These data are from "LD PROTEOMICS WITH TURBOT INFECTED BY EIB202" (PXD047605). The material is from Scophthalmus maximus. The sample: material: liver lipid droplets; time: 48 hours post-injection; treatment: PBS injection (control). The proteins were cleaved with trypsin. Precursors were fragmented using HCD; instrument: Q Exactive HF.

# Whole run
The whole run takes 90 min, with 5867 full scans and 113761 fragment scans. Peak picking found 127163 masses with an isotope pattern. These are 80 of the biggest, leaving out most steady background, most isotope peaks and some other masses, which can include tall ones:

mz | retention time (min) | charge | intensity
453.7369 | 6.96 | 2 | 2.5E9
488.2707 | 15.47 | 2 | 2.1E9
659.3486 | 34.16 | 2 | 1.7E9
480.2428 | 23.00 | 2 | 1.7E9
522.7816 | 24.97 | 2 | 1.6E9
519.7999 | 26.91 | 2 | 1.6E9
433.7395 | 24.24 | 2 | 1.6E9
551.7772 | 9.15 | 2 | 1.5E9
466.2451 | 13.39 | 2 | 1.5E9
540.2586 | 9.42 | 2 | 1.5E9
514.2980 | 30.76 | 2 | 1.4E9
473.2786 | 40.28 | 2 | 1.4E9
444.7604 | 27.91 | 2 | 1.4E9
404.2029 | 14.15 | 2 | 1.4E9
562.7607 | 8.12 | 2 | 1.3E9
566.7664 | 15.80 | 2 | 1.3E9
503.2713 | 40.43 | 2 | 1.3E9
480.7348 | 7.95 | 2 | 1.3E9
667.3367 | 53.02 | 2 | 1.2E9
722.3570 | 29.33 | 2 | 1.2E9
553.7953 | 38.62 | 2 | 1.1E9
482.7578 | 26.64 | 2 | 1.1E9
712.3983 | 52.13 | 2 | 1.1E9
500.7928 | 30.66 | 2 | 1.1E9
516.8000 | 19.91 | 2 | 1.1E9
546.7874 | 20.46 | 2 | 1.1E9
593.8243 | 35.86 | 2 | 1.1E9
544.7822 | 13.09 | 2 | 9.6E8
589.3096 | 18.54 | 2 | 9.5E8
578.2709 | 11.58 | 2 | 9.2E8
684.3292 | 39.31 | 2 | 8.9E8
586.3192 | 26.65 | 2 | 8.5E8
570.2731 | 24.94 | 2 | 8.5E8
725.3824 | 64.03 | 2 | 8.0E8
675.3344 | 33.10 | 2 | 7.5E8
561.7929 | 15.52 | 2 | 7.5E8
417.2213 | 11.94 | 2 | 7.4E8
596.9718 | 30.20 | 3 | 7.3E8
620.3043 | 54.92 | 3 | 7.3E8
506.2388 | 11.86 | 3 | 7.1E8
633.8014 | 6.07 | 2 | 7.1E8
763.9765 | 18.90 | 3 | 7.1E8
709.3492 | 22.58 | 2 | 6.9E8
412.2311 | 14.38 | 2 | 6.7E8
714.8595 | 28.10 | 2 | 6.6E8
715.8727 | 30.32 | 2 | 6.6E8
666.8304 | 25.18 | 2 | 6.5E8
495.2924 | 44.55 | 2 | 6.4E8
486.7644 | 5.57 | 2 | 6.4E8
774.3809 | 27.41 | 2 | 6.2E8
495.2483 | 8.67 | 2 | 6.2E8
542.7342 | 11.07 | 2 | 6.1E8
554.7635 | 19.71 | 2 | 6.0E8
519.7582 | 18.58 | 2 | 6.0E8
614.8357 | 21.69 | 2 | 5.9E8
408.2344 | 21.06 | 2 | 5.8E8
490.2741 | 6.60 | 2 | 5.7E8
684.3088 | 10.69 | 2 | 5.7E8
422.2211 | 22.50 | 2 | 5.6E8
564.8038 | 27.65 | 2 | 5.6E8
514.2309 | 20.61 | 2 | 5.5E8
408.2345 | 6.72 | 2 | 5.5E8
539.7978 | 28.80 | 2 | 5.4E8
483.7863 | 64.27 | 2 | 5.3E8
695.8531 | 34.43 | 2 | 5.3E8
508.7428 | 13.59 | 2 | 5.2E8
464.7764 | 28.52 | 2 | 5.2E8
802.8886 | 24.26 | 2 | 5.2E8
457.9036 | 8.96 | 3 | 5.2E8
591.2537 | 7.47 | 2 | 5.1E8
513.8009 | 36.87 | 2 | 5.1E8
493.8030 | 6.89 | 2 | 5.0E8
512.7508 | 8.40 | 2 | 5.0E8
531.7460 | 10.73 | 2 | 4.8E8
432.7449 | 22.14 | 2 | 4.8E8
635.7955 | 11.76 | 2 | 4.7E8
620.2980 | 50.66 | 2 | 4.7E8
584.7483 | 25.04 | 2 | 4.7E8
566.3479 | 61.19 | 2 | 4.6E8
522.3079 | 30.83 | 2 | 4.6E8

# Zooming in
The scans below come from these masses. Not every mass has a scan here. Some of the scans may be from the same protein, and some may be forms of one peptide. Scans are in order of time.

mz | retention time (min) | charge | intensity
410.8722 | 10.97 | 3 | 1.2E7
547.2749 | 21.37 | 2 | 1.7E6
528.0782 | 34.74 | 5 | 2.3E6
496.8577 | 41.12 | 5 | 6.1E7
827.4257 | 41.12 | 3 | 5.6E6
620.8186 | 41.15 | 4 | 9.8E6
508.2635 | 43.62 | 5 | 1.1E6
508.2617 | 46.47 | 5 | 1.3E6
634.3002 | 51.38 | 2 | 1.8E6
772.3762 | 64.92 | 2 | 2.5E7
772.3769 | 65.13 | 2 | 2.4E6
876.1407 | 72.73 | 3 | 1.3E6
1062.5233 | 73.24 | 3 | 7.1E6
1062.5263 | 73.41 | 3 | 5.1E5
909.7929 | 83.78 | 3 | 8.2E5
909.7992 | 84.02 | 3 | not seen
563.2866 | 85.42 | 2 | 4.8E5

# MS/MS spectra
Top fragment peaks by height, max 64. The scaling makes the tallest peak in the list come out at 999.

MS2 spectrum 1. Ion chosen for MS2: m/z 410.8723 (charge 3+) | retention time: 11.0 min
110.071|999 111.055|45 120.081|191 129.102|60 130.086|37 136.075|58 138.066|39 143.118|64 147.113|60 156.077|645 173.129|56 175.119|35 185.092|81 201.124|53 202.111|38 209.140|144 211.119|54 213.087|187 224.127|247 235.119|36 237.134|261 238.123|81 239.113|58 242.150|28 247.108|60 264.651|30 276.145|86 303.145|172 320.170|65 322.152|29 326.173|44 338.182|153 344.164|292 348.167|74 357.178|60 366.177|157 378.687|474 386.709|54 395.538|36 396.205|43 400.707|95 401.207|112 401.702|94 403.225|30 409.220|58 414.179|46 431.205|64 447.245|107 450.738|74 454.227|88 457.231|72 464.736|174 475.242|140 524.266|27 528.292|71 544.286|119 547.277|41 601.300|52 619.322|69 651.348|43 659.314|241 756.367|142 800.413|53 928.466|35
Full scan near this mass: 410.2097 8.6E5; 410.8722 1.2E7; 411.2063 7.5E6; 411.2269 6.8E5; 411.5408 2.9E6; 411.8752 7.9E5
Candidate sequences:
- HVTHPDIQFH (99%)
Source protein: Choline dehydrogenase (CHDH, A0A8D3AK00)
Labelled peaks:
- imm(H), 110.071
- imm(F), 120.081
- y1-H2O, 138.066
- y1, 156.077
- int. VT-CO, 173.129
- int. PD-CO, 185.092
- int. VT, 201.124
- a2, 209.140
- int. TH-CO, 211.119
- int. PD, 213.087
- int. HP, 235.119
- b2, 237.134
- b4++, 238.123
- int. TH, 239.113
- int. IQ, 242.150
- y2, 303.145
- b3-H2O, 320.170
- int. PDI, 326.173
- b3, 338.182
- b6++, 344.164
- int. DIQ, 357.178
- y6++, 378.687
- b7++, 400.707
- y3-NH3, 414.179
- y3, 431.205
- a4, 447.245
- int. PDIQ, 454.227
- b4-H2O, 457.231
- b8++, 464.736
- b4, 475.242
- y4, 544.286
- y9++, 547.277
- int. PDIQF, 601.300
- y5, 659.314
- y6, 756.367
- b7, 800.413
- b8, 928.466

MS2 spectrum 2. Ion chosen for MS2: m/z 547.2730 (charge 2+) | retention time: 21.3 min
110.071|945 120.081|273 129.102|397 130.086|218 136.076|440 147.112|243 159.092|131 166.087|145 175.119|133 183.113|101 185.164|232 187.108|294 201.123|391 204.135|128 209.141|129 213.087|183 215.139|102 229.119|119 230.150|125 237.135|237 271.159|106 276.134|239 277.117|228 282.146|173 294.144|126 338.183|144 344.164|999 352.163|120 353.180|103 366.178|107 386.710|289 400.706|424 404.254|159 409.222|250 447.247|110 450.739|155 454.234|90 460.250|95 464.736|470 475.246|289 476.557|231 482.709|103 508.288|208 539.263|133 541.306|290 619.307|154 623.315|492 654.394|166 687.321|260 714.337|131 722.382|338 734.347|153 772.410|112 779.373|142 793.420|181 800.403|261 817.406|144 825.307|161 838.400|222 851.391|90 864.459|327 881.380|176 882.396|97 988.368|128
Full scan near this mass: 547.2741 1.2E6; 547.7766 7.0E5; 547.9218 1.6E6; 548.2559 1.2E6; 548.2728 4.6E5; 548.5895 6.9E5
Relative to scan 1, the neutral mass is about 137.06 Da lighter. Shared peaks include that scan's b2, b3, b4, b6++, b7, b7++ and b8++. Moved by the same mass: scan 1's y2 to 166.087 (y1 here), y3 to 294.144 (y2 here), y6 to 619.307 (y5 here).
Candidate sequences:
- HVTHPDIQF (98%)
Source protein: Choline dehydrogenase (CHDH, A0A8D3AK00)
Labelled peaks:
- imm(H), 110.071
- imm(F), 120.081
- y1, 166.087
- a2, 209.141
- b4-H2O++, 229.119
- b2, 237.135
- y2-H2O, 276.134
- y2-NH3, 277.117
- y2, 294.144
- b3, 338.183
- b6++, 344.164
- b7++, 400.706
- a4, 447.247
- b8++, 464.736
- b4, 475.246
- y5, 619.307
- b6, 687.321
- a7, 772.410
- b7, 800.403

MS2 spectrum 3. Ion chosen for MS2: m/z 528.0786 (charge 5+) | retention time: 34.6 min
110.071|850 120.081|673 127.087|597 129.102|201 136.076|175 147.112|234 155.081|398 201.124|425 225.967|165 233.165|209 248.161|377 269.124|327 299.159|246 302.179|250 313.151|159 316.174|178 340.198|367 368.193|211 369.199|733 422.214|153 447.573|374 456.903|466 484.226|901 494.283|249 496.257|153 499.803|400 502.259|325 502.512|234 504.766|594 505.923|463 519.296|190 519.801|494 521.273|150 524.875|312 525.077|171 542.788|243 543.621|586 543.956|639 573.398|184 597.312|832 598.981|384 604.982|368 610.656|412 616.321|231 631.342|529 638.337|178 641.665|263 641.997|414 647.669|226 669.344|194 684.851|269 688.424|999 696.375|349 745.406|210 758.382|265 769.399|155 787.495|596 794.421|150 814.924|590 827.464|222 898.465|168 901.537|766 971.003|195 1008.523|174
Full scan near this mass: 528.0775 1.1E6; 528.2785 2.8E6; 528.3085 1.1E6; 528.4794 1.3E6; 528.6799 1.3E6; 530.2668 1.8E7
Candidate sequences:
- RHVTHPDIQFHFLPSQVIDHGR (99%)
Source protein: Choline dehydrogenase (CHDH, A0A8D3AK00)
Labelled peaks:
- imm(H), 110.071
- imm(F), 120.081
- int. VT, 201.124
- y5++, 299.159
- int. PSQ, 313.151
- b5++, 316.174
- y3, 369.199
- b7++, 422.214
- b11+++, 456.903
- y4, 484.226
- b4, 494.283
- y9-NH3++, 496.257
- y9++, 504.766
- b12+++, 505.923
- b9++, 542.788
- b13+++, 543.621
- b13+++ 13C, 543.956
- y5, 597.312
- b15+++, 604.982
- b10++, 616.321
- b5, 631.342
- b16+++, 647.669
- y17+++, 669.344
- b11++, 684.851
- y6, 696.375
- b12++, 758.382
- b13++, 814.924
- b15-NH3++, 898.465
- b16++, 971.003
- y9, 1008.523
Probably mixed in: GPNVDLLVTK (2+, m/z 528.31): y1 147.112, b2 155.081, y2 248.161, b3 269.124, b4 368.193, y5 573.398, y6 688.424, y7 787.495, y8 901.537

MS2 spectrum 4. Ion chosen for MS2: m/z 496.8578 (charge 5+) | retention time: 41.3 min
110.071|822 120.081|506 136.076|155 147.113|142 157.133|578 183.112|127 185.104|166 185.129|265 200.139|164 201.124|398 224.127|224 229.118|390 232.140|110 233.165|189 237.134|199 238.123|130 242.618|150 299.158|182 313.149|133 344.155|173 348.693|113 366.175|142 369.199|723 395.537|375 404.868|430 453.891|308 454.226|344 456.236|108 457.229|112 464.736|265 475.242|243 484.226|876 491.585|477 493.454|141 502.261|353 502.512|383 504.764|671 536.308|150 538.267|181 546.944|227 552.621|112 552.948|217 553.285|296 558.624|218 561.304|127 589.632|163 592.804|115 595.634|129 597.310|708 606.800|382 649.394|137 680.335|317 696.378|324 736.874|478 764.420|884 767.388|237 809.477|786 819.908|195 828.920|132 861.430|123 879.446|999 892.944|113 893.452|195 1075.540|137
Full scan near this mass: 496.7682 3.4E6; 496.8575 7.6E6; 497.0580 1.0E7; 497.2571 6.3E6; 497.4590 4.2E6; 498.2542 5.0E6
Relative to scan 3, this peptide measures about 156.10 Da lighter. Recurring here: that scan's y3, y4, y5, y5++, y6 and y9++. Moved by the same mass, divided by the ion's charge: scan 3's b5 to 475.242 (b4 here), b5++ to 238.123 (b4++ here), b9++ to 464.736 (b8++ here), b10++ to 538.267 (b9++ here), b11++ to 606.800 (b10++ here).
Candidate sequences:
- HVTHPDIQFHFLPSQVIDHGR (99%)
Source protein: Choline dehydrogenase (CHDH, A0A8D3AK00)
Labelled peaks:
- imm(H), 110.071
- imm(F), 120.081
- int. VT-H2O, 183.112
- y3++, 185.104
- int. VT, 201.124
- b4-H2O++, 229.118
- y2, 232.140
- b2, 237.134
- b4++, 238.123
- y4++, 242.618
- y5++, 299.158
- int. PSQ, 313.149
- y6++, 348.693
- int. IDH, 366.175
- y3, 369.199
- b10+++, 404.868
- b11+++, 453.891
- int. PDIQ, 454.226
- y8++, 456.236
- b4-H2O, 457.229
- b8++, 464.736
- b4, 475.242
- y4, 484.226
- b12+++, 491.585
- precursor-NH3^5, 493.454
- y9++, 504.764
- b9++, 538.267
- b14+++, 552.948
- b14+++ 13C, 553.285
- y10++, 561.304
- b15+++, 595.634
- y5, 597.310
- b10++, 606.800
- b11++, 680.335
- y6, 696.378
- b12++, 736.874
- b14-H2O++, 819.908
- b14++, 828.920
- b15++, 892.944
- y8-H2O, 893.452
- b9, 1075.540

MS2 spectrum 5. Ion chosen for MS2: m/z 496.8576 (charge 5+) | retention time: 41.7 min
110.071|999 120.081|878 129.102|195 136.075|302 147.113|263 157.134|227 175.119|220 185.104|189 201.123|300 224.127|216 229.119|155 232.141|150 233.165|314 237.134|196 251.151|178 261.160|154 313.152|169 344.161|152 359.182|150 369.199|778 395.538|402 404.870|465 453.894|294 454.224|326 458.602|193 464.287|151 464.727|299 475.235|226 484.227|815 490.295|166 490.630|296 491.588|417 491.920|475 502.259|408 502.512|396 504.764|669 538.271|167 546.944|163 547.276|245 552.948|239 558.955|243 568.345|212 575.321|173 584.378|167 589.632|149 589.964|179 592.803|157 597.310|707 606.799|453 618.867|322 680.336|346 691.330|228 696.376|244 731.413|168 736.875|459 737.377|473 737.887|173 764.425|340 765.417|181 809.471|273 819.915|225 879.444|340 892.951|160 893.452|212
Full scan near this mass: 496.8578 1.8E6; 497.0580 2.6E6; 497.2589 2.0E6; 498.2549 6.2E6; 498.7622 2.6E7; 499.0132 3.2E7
The same precursor as scan 4 and at about the same time. The peaks in common include scan 4's b15++, y2, y3, y3++, y4, y5, y6 and y9++.
Candidate sequences:
- HVTHPDIQFHFLPSQVIDHGR (99%)
Source protein: Choline dehydrogenase (CHDH, A0A8D3AK00)
Labelled peaks:
- imm(H), 110.071
- imm(F), 120.081
- y1, 175.119
- y3++, 185.104
- int. VT, 201.123
- b4-H2O++, 229.119
- y2, 232.141
- int. FL-CO, 233.165
- b2, 237.134
- int. FL, 261.160
- int. PSQ, 313.152
- b6++, 344.161
- b9+++, 359.182
- y3, 369.199
- b10+++, 404.870
- b11+++, 453.894
- b4, 475.235
- y4, 484.227
- b12+++, 491.588
- b12+++ 13C, 491.920
- y9++, 504.764
- b9++, 538.271
- b14+++, 552.948
- y5, 597.310
- b10++, 606.799
- b11++, 680.336
- y6, 696.376
- b12++, 736.875
- b12++ 13C, 737.377
- b14-H2O++, 819.915
- b15++, 892.951
- y8-H2O, 893.452

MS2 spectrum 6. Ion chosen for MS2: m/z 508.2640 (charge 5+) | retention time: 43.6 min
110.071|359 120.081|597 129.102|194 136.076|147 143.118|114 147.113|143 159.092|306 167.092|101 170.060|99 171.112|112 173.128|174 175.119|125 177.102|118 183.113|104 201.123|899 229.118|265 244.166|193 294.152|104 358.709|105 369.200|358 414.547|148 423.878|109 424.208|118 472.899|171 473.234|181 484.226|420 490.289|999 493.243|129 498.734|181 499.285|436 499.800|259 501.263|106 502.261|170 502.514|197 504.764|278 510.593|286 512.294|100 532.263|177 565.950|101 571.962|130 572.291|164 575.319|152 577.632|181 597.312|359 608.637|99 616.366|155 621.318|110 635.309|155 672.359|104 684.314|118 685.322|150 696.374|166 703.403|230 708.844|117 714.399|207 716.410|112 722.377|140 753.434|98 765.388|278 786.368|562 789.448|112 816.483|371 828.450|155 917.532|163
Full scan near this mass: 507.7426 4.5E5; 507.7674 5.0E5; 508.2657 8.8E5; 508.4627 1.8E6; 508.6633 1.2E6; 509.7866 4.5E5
Candidate sequences:
- H[+57.0215]VTHPDIQFHFLPSQVIDHGR (40%)
- [+57.0215]-HVTHPDIQFHFLPSQVIDHGR (20%)
- HVTH[+57.0215]PDIQFHFLPSQVIDHGR (10%)
Localization is not certain.
Source protein: Choline dehydrogenase (CHDH, A0A8D3AK00), if the peptide is right
Labelled peaks under the best match:
- imm(H), 110.071
- imm(F), 120.081
- a1, 167.092
- y1, 175.119
- b2, 294.152
- y3, 369.200
- b10+++, 423.878
- b10+++ 13C, 424.208
- b11+++, 472.899
- b11+++ 13C, 473.234
- y4, 484.226
- b8++, 493.243
- y9++, 504.764
- b12+++, 510.593
- b4, 532.263
- b14+++, 571.962
- y5, 597.312
- b10++, 635.309
- y6, 696.374
- b11++, 708.844
- b12++, 765.388

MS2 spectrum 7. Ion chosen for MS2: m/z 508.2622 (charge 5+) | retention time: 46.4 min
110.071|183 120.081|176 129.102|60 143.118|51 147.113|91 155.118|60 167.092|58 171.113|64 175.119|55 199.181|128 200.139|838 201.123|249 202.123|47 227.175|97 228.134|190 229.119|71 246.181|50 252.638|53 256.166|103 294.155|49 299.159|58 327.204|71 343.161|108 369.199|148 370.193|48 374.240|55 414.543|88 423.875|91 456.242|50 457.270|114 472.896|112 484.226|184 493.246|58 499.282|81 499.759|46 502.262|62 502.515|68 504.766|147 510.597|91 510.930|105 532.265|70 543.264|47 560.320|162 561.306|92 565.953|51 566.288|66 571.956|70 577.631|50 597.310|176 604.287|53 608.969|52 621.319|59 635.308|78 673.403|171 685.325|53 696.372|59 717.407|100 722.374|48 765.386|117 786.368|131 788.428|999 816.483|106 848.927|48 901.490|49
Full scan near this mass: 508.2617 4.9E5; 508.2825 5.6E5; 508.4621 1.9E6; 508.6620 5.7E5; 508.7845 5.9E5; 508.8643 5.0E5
Candidate sequences:
- [+57.0215]-HVTHPDIQFHFLPSQVIDHGR (45%)
- H[+57.0215]VTHPDIQFHFLPSQVIDHGR (20%)
Localization is not certain.
Source protein: Choline dehydrogenase (CHDH, A0A8D3AK00), if the peptide is right
Labelled peaks under the best match:
- imm(H), 110.071
- imm(F), 120.081
- a1, 167.092
- y1, 175.119
- b2, 294.155
- y5++, 299.159
- y3, 369.199
- b10+++, 423.875
- y8++, 456.242
- b11+++, 472.896
- y4, 484.226
- b8++, 493.246
- y9++, 504.766
- b12+++, 510.597
- b12+++ 13C, 510.930
- b4, 532.265
- y10++, 561.306
- b14+++, 571.956
- y5, 597.310
- b10++, 635.308
- y6, 696.372
- b12++, 765.386
- b14-NH3++, 848.927

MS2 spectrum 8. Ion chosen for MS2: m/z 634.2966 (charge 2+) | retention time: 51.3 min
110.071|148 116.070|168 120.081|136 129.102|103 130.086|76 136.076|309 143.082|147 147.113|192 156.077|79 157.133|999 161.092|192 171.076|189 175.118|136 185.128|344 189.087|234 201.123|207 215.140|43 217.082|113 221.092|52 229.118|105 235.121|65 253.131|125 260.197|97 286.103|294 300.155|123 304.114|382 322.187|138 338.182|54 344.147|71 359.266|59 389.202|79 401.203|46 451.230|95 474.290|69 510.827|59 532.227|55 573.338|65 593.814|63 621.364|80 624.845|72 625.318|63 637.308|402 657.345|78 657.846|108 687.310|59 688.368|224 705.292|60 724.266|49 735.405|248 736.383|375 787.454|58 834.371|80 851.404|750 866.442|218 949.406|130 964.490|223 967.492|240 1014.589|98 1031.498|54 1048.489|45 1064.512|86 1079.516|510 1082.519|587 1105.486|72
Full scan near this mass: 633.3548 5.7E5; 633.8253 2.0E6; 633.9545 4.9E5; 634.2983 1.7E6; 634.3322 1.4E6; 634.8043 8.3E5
Candidate sequences:
- STDIDVWEFR (90%)
Source protein: Choline dehydrogenase (CHDH, A0A8D3AK00)
Labelled peaks:
- imm(F), 120.081
- a2, 161.092
- b2-H2O, 171.076
- y1, 175.118
- b2, 189.087
- b3-H2O, 286.103
- b3, 304.114
- y2, 322.187
- int. DID, 344.147
- y3, 451.230
- b5, 532.227
- y4, 637.308
- y5, 736.383
- y6-NH3, 834.371
- y6, 851.404
- y7, 964.490
- y8, 1079.516

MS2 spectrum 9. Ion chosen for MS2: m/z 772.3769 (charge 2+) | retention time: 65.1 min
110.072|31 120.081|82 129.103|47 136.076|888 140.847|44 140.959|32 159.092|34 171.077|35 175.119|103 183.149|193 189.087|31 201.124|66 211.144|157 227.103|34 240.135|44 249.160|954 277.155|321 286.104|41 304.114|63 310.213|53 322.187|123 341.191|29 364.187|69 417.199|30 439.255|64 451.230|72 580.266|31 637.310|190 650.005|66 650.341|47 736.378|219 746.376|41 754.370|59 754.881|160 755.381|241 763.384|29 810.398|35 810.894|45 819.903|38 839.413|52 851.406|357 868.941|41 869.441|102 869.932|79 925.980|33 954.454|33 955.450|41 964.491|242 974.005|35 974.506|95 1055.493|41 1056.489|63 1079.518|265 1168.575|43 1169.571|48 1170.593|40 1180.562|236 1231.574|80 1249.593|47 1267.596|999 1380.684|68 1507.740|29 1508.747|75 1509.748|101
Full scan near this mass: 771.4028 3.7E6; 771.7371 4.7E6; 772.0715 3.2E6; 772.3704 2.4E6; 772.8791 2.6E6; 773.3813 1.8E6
Compared with scan 8, this peptide measures about 276.16 Da heavier. Recurring here: scan 8's y1, y2, y3, y4, y5, y6, y7 and y8. Shifted by that mass: scan 8's b3 to 580.266 (b5 here).
Candidate sequences:
- YLSTDIDVWEFR (99%)
Source protein: Choline dehydrogenase (CHDH, A0A8D3AK00)
Labelled peaks:
- imm(F), 120.081
- imm(Y), 136.076
- imm(W), 159.092
- int. ST-H2O, 171.077
- y1, 175.119
- int. ST, 189.087
- int. LS, 201.124
- a2, 249.160
- b2, 277.155
- int. STD-H2O, 286.104
- int. STD, 304.114
- y2, 322.187
- b3, 364.187
- y6-H2O++, 417.199
- y3, 451.230
- b5, 580.266
- y4, 637.310
- y5, 736.378
- y6, 851.406
- y7, 964.491
- y8, 1079.518
- y9, 1180.562
- y10-H2O, 1249.593
- y10, 1267.596
- y11, 1380.684

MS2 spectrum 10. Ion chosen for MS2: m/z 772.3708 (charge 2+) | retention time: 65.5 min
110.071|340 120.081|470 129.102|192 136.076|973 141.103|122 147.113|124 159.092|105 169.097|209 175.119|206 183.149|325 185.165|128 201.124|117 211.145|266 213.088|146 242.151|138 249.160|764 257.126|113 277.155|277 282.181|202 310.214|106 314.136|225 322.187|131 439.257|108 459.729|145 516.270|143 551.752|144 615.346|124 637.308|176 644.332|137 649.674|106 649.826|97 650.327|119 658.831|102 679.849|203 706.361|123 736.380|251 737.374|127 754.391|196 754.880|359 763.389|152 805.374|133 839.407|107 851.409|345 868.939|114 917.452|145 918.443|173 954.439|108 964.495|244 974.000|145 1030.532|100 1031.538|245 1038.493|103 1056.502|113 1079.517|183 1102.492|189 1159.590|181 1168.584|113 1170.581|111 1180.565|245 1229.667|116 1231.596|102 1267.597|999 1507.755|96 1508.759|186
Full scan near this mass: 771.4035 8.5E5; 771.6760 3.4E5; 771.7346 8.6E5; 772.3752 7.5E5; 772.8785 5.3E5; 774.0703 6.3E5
Same precursor as scan 9 and at about the same time. The peaks in common include scan 9's y2, y4, y5, y6, y7, y8, y9 and y10.
Candidate sequences:
- YLSTDIDVWEFR (99%)
Source protein: Choline dehydrogenase (CHDH, A0A8D3AK00)
Labelled peaks:
- imm(F), 120.081
- imm(Y), 136.076
- imm(W), 159.092
- y1, 175.119
- int. LS, 201.124
- a2, 249.160
- b2, 277.155
- y2, 322.187
- y4, 637.308
- y5, 736.380
- y6, 851.409
- y7, 964.495
- y8, 1079.517
- y9, 1180.565
- y10, 1267.597

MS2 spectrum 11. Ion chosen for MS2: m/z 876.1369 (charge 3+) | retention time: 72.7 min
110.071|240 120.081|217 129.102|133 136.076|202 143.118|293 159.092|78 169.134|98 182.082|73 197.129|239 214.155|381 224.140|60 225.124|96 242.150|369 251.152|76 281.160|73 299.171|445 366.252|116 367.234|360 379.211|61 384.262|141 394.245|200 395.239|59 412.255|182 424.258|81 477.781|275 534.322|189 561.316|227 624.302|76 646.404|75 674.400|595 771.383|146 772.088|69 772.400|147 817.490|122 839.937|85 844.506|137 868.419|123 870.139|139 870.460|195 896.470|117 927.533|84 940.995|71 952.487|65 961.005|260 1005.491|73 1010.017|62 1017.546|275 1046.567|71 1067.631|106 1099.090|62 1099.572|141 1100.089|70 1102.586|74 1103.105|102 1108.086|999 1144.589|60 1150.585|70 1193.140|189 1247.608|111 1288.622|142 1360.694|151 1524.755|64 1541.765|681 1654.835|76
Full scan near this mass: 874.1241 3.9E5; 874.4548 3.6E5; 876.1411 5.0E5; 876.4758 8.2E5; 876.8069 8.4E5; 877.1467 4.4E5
Candidate sequences:
- QLGIPVVQHLPGVGSNLQDHLELY (90%)
Source protein: Choline dehydrogenase (CHDH, A0A8D3AK00)
Labelled peaks:
- imm(H), 110.071
- imm(Y), 136.076
- int. PV-CO, 169.134
- y1, 182.082
- int. PV, 197.129
- a2, 214.155
- b2-H2O, 224.140
- b2-NH3, 225.124
- b2, 242.150
- int. HL, 251.152
- b3-H2O, 281.160
- b3, 299.171
- int. GIPV, 367.234
- int. QHL, 379.211
- a4, 384.262
- b4-H2O, 394.245
- b4, 412.255
- int. PVVQ, 424.258
- b9-H2O++, 477.781
- b10-H2O++, 534.322
- int. PVVQH, 561.316
- int. PVVQHL, 674.400
- y14++, 771.383
- b8-H2O, 817.490
- precursor-H2O+++, 870.139
- precursor-NH3+++, 870.460
- y18++, 1010.017
- b10-H2O, 1067.631
- y20-H2O++, 1099.090
- y20-NH3++, 1099.572
- y20++, 1108.086
- y22++, 1193.140
- y11, 1288.622
- y14-NH3, 1524.755
- y14, 1541.765
- y15, 1654.835

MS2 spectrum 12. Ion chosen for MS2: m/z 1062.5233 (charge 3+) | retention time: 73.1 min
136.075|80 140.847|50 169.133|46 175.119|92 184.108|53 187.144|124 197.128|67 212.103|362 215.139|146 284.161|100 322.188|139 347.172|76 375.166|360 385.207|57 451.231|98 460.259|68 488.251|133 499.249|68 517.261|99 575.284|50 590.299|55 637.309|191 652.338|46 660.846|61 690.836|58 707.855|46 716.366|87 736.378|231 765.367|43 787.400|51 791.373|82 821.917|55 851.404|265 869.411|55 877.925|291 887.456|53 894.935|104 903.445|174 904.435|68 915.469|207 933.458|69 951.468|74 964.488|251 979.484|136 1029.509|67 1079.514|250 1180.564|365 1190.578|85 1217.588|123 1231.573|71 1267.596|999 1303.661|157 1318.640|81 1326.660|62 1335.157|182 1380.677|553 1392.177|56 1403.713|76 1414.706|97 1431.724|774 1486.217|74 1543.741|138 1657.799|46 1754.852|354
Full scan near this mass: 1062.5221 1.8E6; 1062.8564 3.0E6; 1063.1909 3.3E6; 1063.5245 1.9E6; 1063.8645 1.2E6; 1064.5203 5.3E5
Compared with scan 9, the neutral mass is about 1641.81 Da heavier. Shared peaks include scan 9's y4, y5, y6, y7, y8, y9, y10 and y11.
Candidate sequences:
- LTSTNPLDHPNLQPNYLSTDIDVWEFR (99%)
Source protein: Choline dehydrogenase (CHDH, A0A8D3AK00)
Labelled peaks:
- imm(Y), 136.075
- y1, 175.119
- int. NP-CO, 184.108
- a2, 187.144
- b2-H2O, 197.128
- int. NP, 212.103
- b2, 215.139
- b3-H2O, 284.161
- y2, 322.188
- int. PNY, 375.166
- b4-H2O, 385.207
- y3, 451.231
- int. PNYL, 488.251
- b5-H2O, 499.249
- b5, 517.261
- int. PNYLS, 575.284
- y4, 637.309
- b12++, 652.338
- y11++, 690.836
- b13-NH3++, 707.855
- b13++, 716.366
- y5, 736.378
- b15++, 821.917
- y6, 851.404
- y14-NH3++, 869.411
- y14++, 877.925
- b16-NH3++, 894.935
- b16++, 903.445
- b17-NH3++, 951.468
- y7, 964.488
- b9, 979.484
- y8, 1079.514
- y9, 1180.564
- b11, 1190.578
- y10, 1267.596
- b12, 1303.661
- y22++, 1335.157
- y11, 1380.677
- y23++, 1392.177
- b13-NH3, 1414.706
- b13, 1431.724
- y25++, 1486.217
- y12, 1543.741
- y13, 1657.799
- y14, 1754.852

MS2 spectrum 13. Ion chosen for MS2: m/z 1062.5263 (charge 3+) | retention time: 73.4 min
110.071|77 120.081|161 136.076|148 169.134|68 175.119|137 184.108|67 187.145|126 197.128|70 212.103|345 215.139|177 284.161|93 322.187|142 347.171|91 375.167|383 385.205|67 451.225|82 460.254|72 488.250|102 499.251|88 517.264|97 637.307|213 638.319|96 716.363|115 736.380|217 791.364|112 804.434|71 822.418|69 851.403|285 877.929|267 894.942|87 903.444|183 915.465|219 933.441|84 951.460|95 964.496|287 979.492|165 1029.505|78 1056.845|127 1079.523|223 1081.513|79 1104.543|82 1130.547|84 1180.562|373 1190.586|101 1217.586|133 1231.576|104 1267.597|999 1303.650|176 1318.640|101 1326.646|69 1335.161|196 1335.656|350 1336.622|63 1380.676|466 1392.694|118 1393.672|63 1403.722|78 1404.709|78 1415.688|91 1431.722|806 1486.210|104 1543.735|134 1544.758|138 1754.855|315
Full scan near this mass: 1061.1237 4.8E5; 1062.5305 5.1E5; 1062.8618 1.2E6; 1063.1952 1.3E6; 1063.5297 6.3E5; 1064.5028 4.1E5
Same precursor as scan 12 and at about the same time. Shared peaks include that scan's y9, y10, y11, y12, y14, y14++, y22++ and y25++.
Candidate sequences:
- LTSTNPLDHPNLQPNYLSTDIDVWEFR (99%)
Source protein: Choline dehydrogenase (CHDH, A0A8D3AK00)
Labelled peaks:
- imm(H), 110.071
- imm(F), 120.081
- imm(Y), 136.076
- y1, 175.119
- int. NP-CO, 184.108
- a2, 187.145
- b2-H2O, 197.128
- int. NP, 212.103
- b2, 215.139
- b3-H2O, 284.161
- y2, 322.187
- int. PNY, 375.167
- b4-H2O, 385.205
- y3, 451.225
- int. PNYL, 488.250
- b5-H2O, 499.251
- b5, 517.264
- y4, 637.307
- b13++, 716.363
- y5, 736.380
- y6, 851.403
- y14++, 877.929
- b16-NH3++, 894.942
- b16++, 903.444
- y15-NH3++, 933.441
- b17-NH3++, 951.460
- y7, 964.496
- b9, 979.492
- precursor-NH3+++, 1056.845
- y8, 1079.523
- y9, 1180.562
- b11, 1190.586
- y10, 1267.597
- b12, 1303.650
- y22-NH3++, 1326.646
- y22++, 1335.161
- y22++ 13C, 1335.656
- y11, 1380.676
- a13, 1403.722
- b13, 1431.722
- y25++, 1486.210
- y12, 1543.735
- y14, 1754.855

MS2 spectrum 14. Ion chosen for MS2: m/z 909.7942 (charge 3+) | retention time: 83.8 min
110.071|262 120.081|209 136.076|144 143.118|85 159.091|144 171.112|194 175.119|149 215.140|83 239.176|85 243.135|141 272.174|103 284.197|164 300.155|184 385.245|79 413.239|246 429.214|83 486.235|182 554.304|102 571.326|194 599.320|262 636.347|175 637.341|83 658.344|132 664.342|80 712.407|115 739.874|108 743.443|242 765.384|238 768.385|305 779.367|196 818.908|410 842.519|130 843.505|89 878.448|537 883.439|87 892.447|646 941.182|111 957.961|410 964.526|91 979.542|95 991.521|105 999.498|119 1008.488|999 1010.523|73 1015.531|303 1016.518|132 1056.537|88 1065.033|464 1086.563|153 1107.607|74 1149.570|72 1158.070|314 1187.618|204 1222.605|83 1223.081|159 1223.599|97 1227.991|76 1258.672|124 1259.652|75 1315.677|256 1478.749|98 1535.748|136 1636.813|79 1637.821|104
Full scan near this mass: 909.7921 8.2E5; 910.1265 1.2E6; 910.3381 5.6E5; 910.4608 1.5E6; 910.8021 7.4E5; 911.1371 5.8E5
Candidate sequences:
- IGLEWLTMFTGYGATAHLESGGFIR (99%)
Source protein: Choline dehydrogenase (CHDH, A0A8D3AK00)
Labelled peaks:
- imm(H), 110.071
- imm(F), 120.081
- imm(Y), 136.076
- a2, 143.118
- imm(W), 159.091
- b2, 171.112
- y1, 175.119
- int. LT, 215.140
- int. LE, 243.135
- b3, 284.197
- int. GLE, 300.155
- a4, 385.245
- b4, 413.239
- int. LEW, 429.214
- int. GLEW, 486.235
- a5, 571.326
- b5, 599.320
- y6, 636.347
- y13++, 658.344
- b6, 712.407
- y14++, 739.874
- y7, 765.384
- y15++, 768.385
- y16++, 818.908
- y17-H2O++, 883.439
- y17++, 892.447
- y18++, 957.961
- y19-H2O++, 999.498
- y19++, 1008.488
- y9, 1015.531
- y20++, 1065.033
- y10, 1086.563
- y21-NH3++, 1149.570
- y21++, 1158.070
- y11, 1187.618
- y22++, 1222.605
- y12, 1258.672
- y13, 1315.677
- y14, 1478.749
- y15, 1535.748
- y16, 1636.813
- y16 13C, 1637.821

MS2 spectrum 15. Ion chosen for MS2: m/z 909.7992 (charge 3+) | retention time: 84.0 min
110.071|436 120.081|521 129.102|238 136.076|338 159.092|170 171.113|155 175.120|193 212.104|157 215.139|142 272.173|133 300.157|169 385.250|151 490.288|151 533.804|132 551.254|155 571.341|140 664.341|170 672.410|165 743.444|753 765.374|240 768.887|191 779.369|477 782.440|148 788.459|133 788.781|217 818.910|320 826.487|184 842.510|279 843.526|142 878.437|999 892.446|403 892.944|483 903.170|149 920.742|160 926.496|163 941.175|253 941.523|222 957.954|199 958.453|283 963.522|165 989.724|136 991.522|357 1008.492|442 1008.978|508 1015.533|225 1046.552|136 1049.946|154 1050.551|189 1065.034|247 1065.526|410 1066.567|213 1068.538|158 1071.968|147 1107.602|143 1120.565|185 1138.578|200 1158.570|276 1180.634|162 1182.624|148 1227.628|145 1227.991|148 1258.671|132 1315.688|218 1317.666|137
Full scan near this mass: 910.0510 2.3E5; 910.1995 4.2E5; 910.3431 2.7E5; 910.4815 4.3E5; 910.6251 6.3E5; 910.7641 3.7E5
Same precursor as scan 14 and at about the same time. Shared peaks include scan 14's y9, y12, y13, y16++, y17++, y18++, y19++ and y20++.
Candidate sequences:
- IGLEWLTMFTGYGATAHLESGGFIR (90%)
Source protein: Choline dehydrogenase (CHDH, A0A8D3AK00)
Labelled peaks:
- imm(H), 110.071
- imm(F), 120.081
- imm(Y), 136.076
- imm(W), 159.092
- b2, 171.113
- y1, 175.120
- int. GLE, 300.157
- y16++, 818.910
- y17++, 892.446
- y17++ 13C, 892.944
- b8-H2O, 926.496
- y18++, 957.954
- y18++ 13C, 958.453
- y19++, 1008.492
- y9, 1015.533
- y20++, 1065.034
- y12, 1258.671
- y13, 1315.688

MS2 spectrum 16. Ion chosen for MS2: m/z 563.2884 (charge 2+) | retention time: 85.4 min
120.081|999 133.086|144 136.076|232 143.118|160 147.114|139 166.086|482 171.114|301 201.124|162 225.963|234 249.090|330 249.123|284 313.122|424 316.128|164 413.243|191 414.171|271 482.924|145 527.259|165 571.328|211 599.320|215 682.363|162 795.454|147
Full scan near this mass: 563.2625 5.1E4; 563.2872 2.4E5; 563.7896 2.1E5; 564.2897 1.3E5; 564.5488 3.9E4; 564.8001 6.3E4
Compared with scan 14, this peptide measures about 1601.80 Da lighter. Recurring here: that scan's b2, b4 and b5.
Candidate sequences:
- IGLEWLTM[+15.9949]F (99%)
Source protein: Choline dehydrogenase (CHDH, A0A8D3AK00)
Labelled peaks:
- imm(F), 120.081
- a2, 143.118
- y1, 166.086
- b2, 171.114
- int. TM[+15.9949], 249.090
- y2-CH4SO, 249.123
- y2, 313.122
- int. EW, 316.128
- b4, 413.243
- y3, 414.171
- y4, 527.259
- a5, 571.328
- b5, 599.320
- b7-H2O, 795.454

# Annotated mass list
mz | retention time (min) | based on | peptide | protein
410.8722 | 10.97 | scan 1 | HVTHPDIQFH | CHDH
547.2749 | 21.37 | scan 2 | HVTHPDIQF | CHDH
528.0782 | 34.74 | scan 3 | RHVTHPDIQFHFLPSQVIDHGR | CHDH
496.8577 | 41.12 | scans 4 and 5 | HVTHPDIQFHFLPSQVIDHGR | CHDH
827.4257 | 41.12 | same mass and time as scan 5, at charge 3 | HVTHPDIQFHFLPSQVIDHGR | CHDH
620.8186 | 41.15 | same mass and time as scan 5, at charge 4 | HVTHPDIQFHFLPSQVIDHGR | CHDH
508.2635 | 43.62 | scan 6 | H[+57.0215]VTHPDIQFHFLPSQVIDHGR (only a guess) | CHDH, if the peptide is right
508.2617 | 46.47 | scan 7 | [+57.0215]-HVTHPDIQFHFLPSQVIDHGR (only a guess) | CHDH, if the peptide is right
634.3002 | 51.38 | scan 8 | STDIDVWEFR | CHDH
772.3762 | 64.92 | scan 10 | YLSTDIDVWEFR | CHDH
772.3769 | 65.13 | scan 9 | YLSTDIDVWEFR | CHDH
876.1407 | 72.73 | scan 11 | QLGIPVVQHLPGVGSNLQDHLELY | CHDH
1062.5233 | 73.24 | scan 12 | LTSTNPLDHPNLQPNYLSTDIDVWEFR | CHDH
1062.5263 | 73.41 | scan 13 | LTSTNPLDHPNLQPNYLSTDIDVWEFR | CHDH
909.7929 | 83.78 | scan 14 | IGLEWLTMFTGYGATAHLESGGFIR | CHDH
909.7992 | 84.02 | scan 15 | IGLEWLTMFTGYGATAHLESGGFIR | CHDH
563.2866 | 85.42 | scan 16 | IGLEWLTM[+15.9949]F | CHDH

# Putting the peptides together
- Scans 1, 2, 3, 4, 5, 8, 9, 10, 11, 12, 13, 14, 15 and 16: 10 peptides of Choline dehydrogenase (CHDH, A0A8D3AK00). These scans cover residues 353-376, 399-423, 426-447 and 472-498 of its 629 residues. Scans 6 and 7 may belong here too.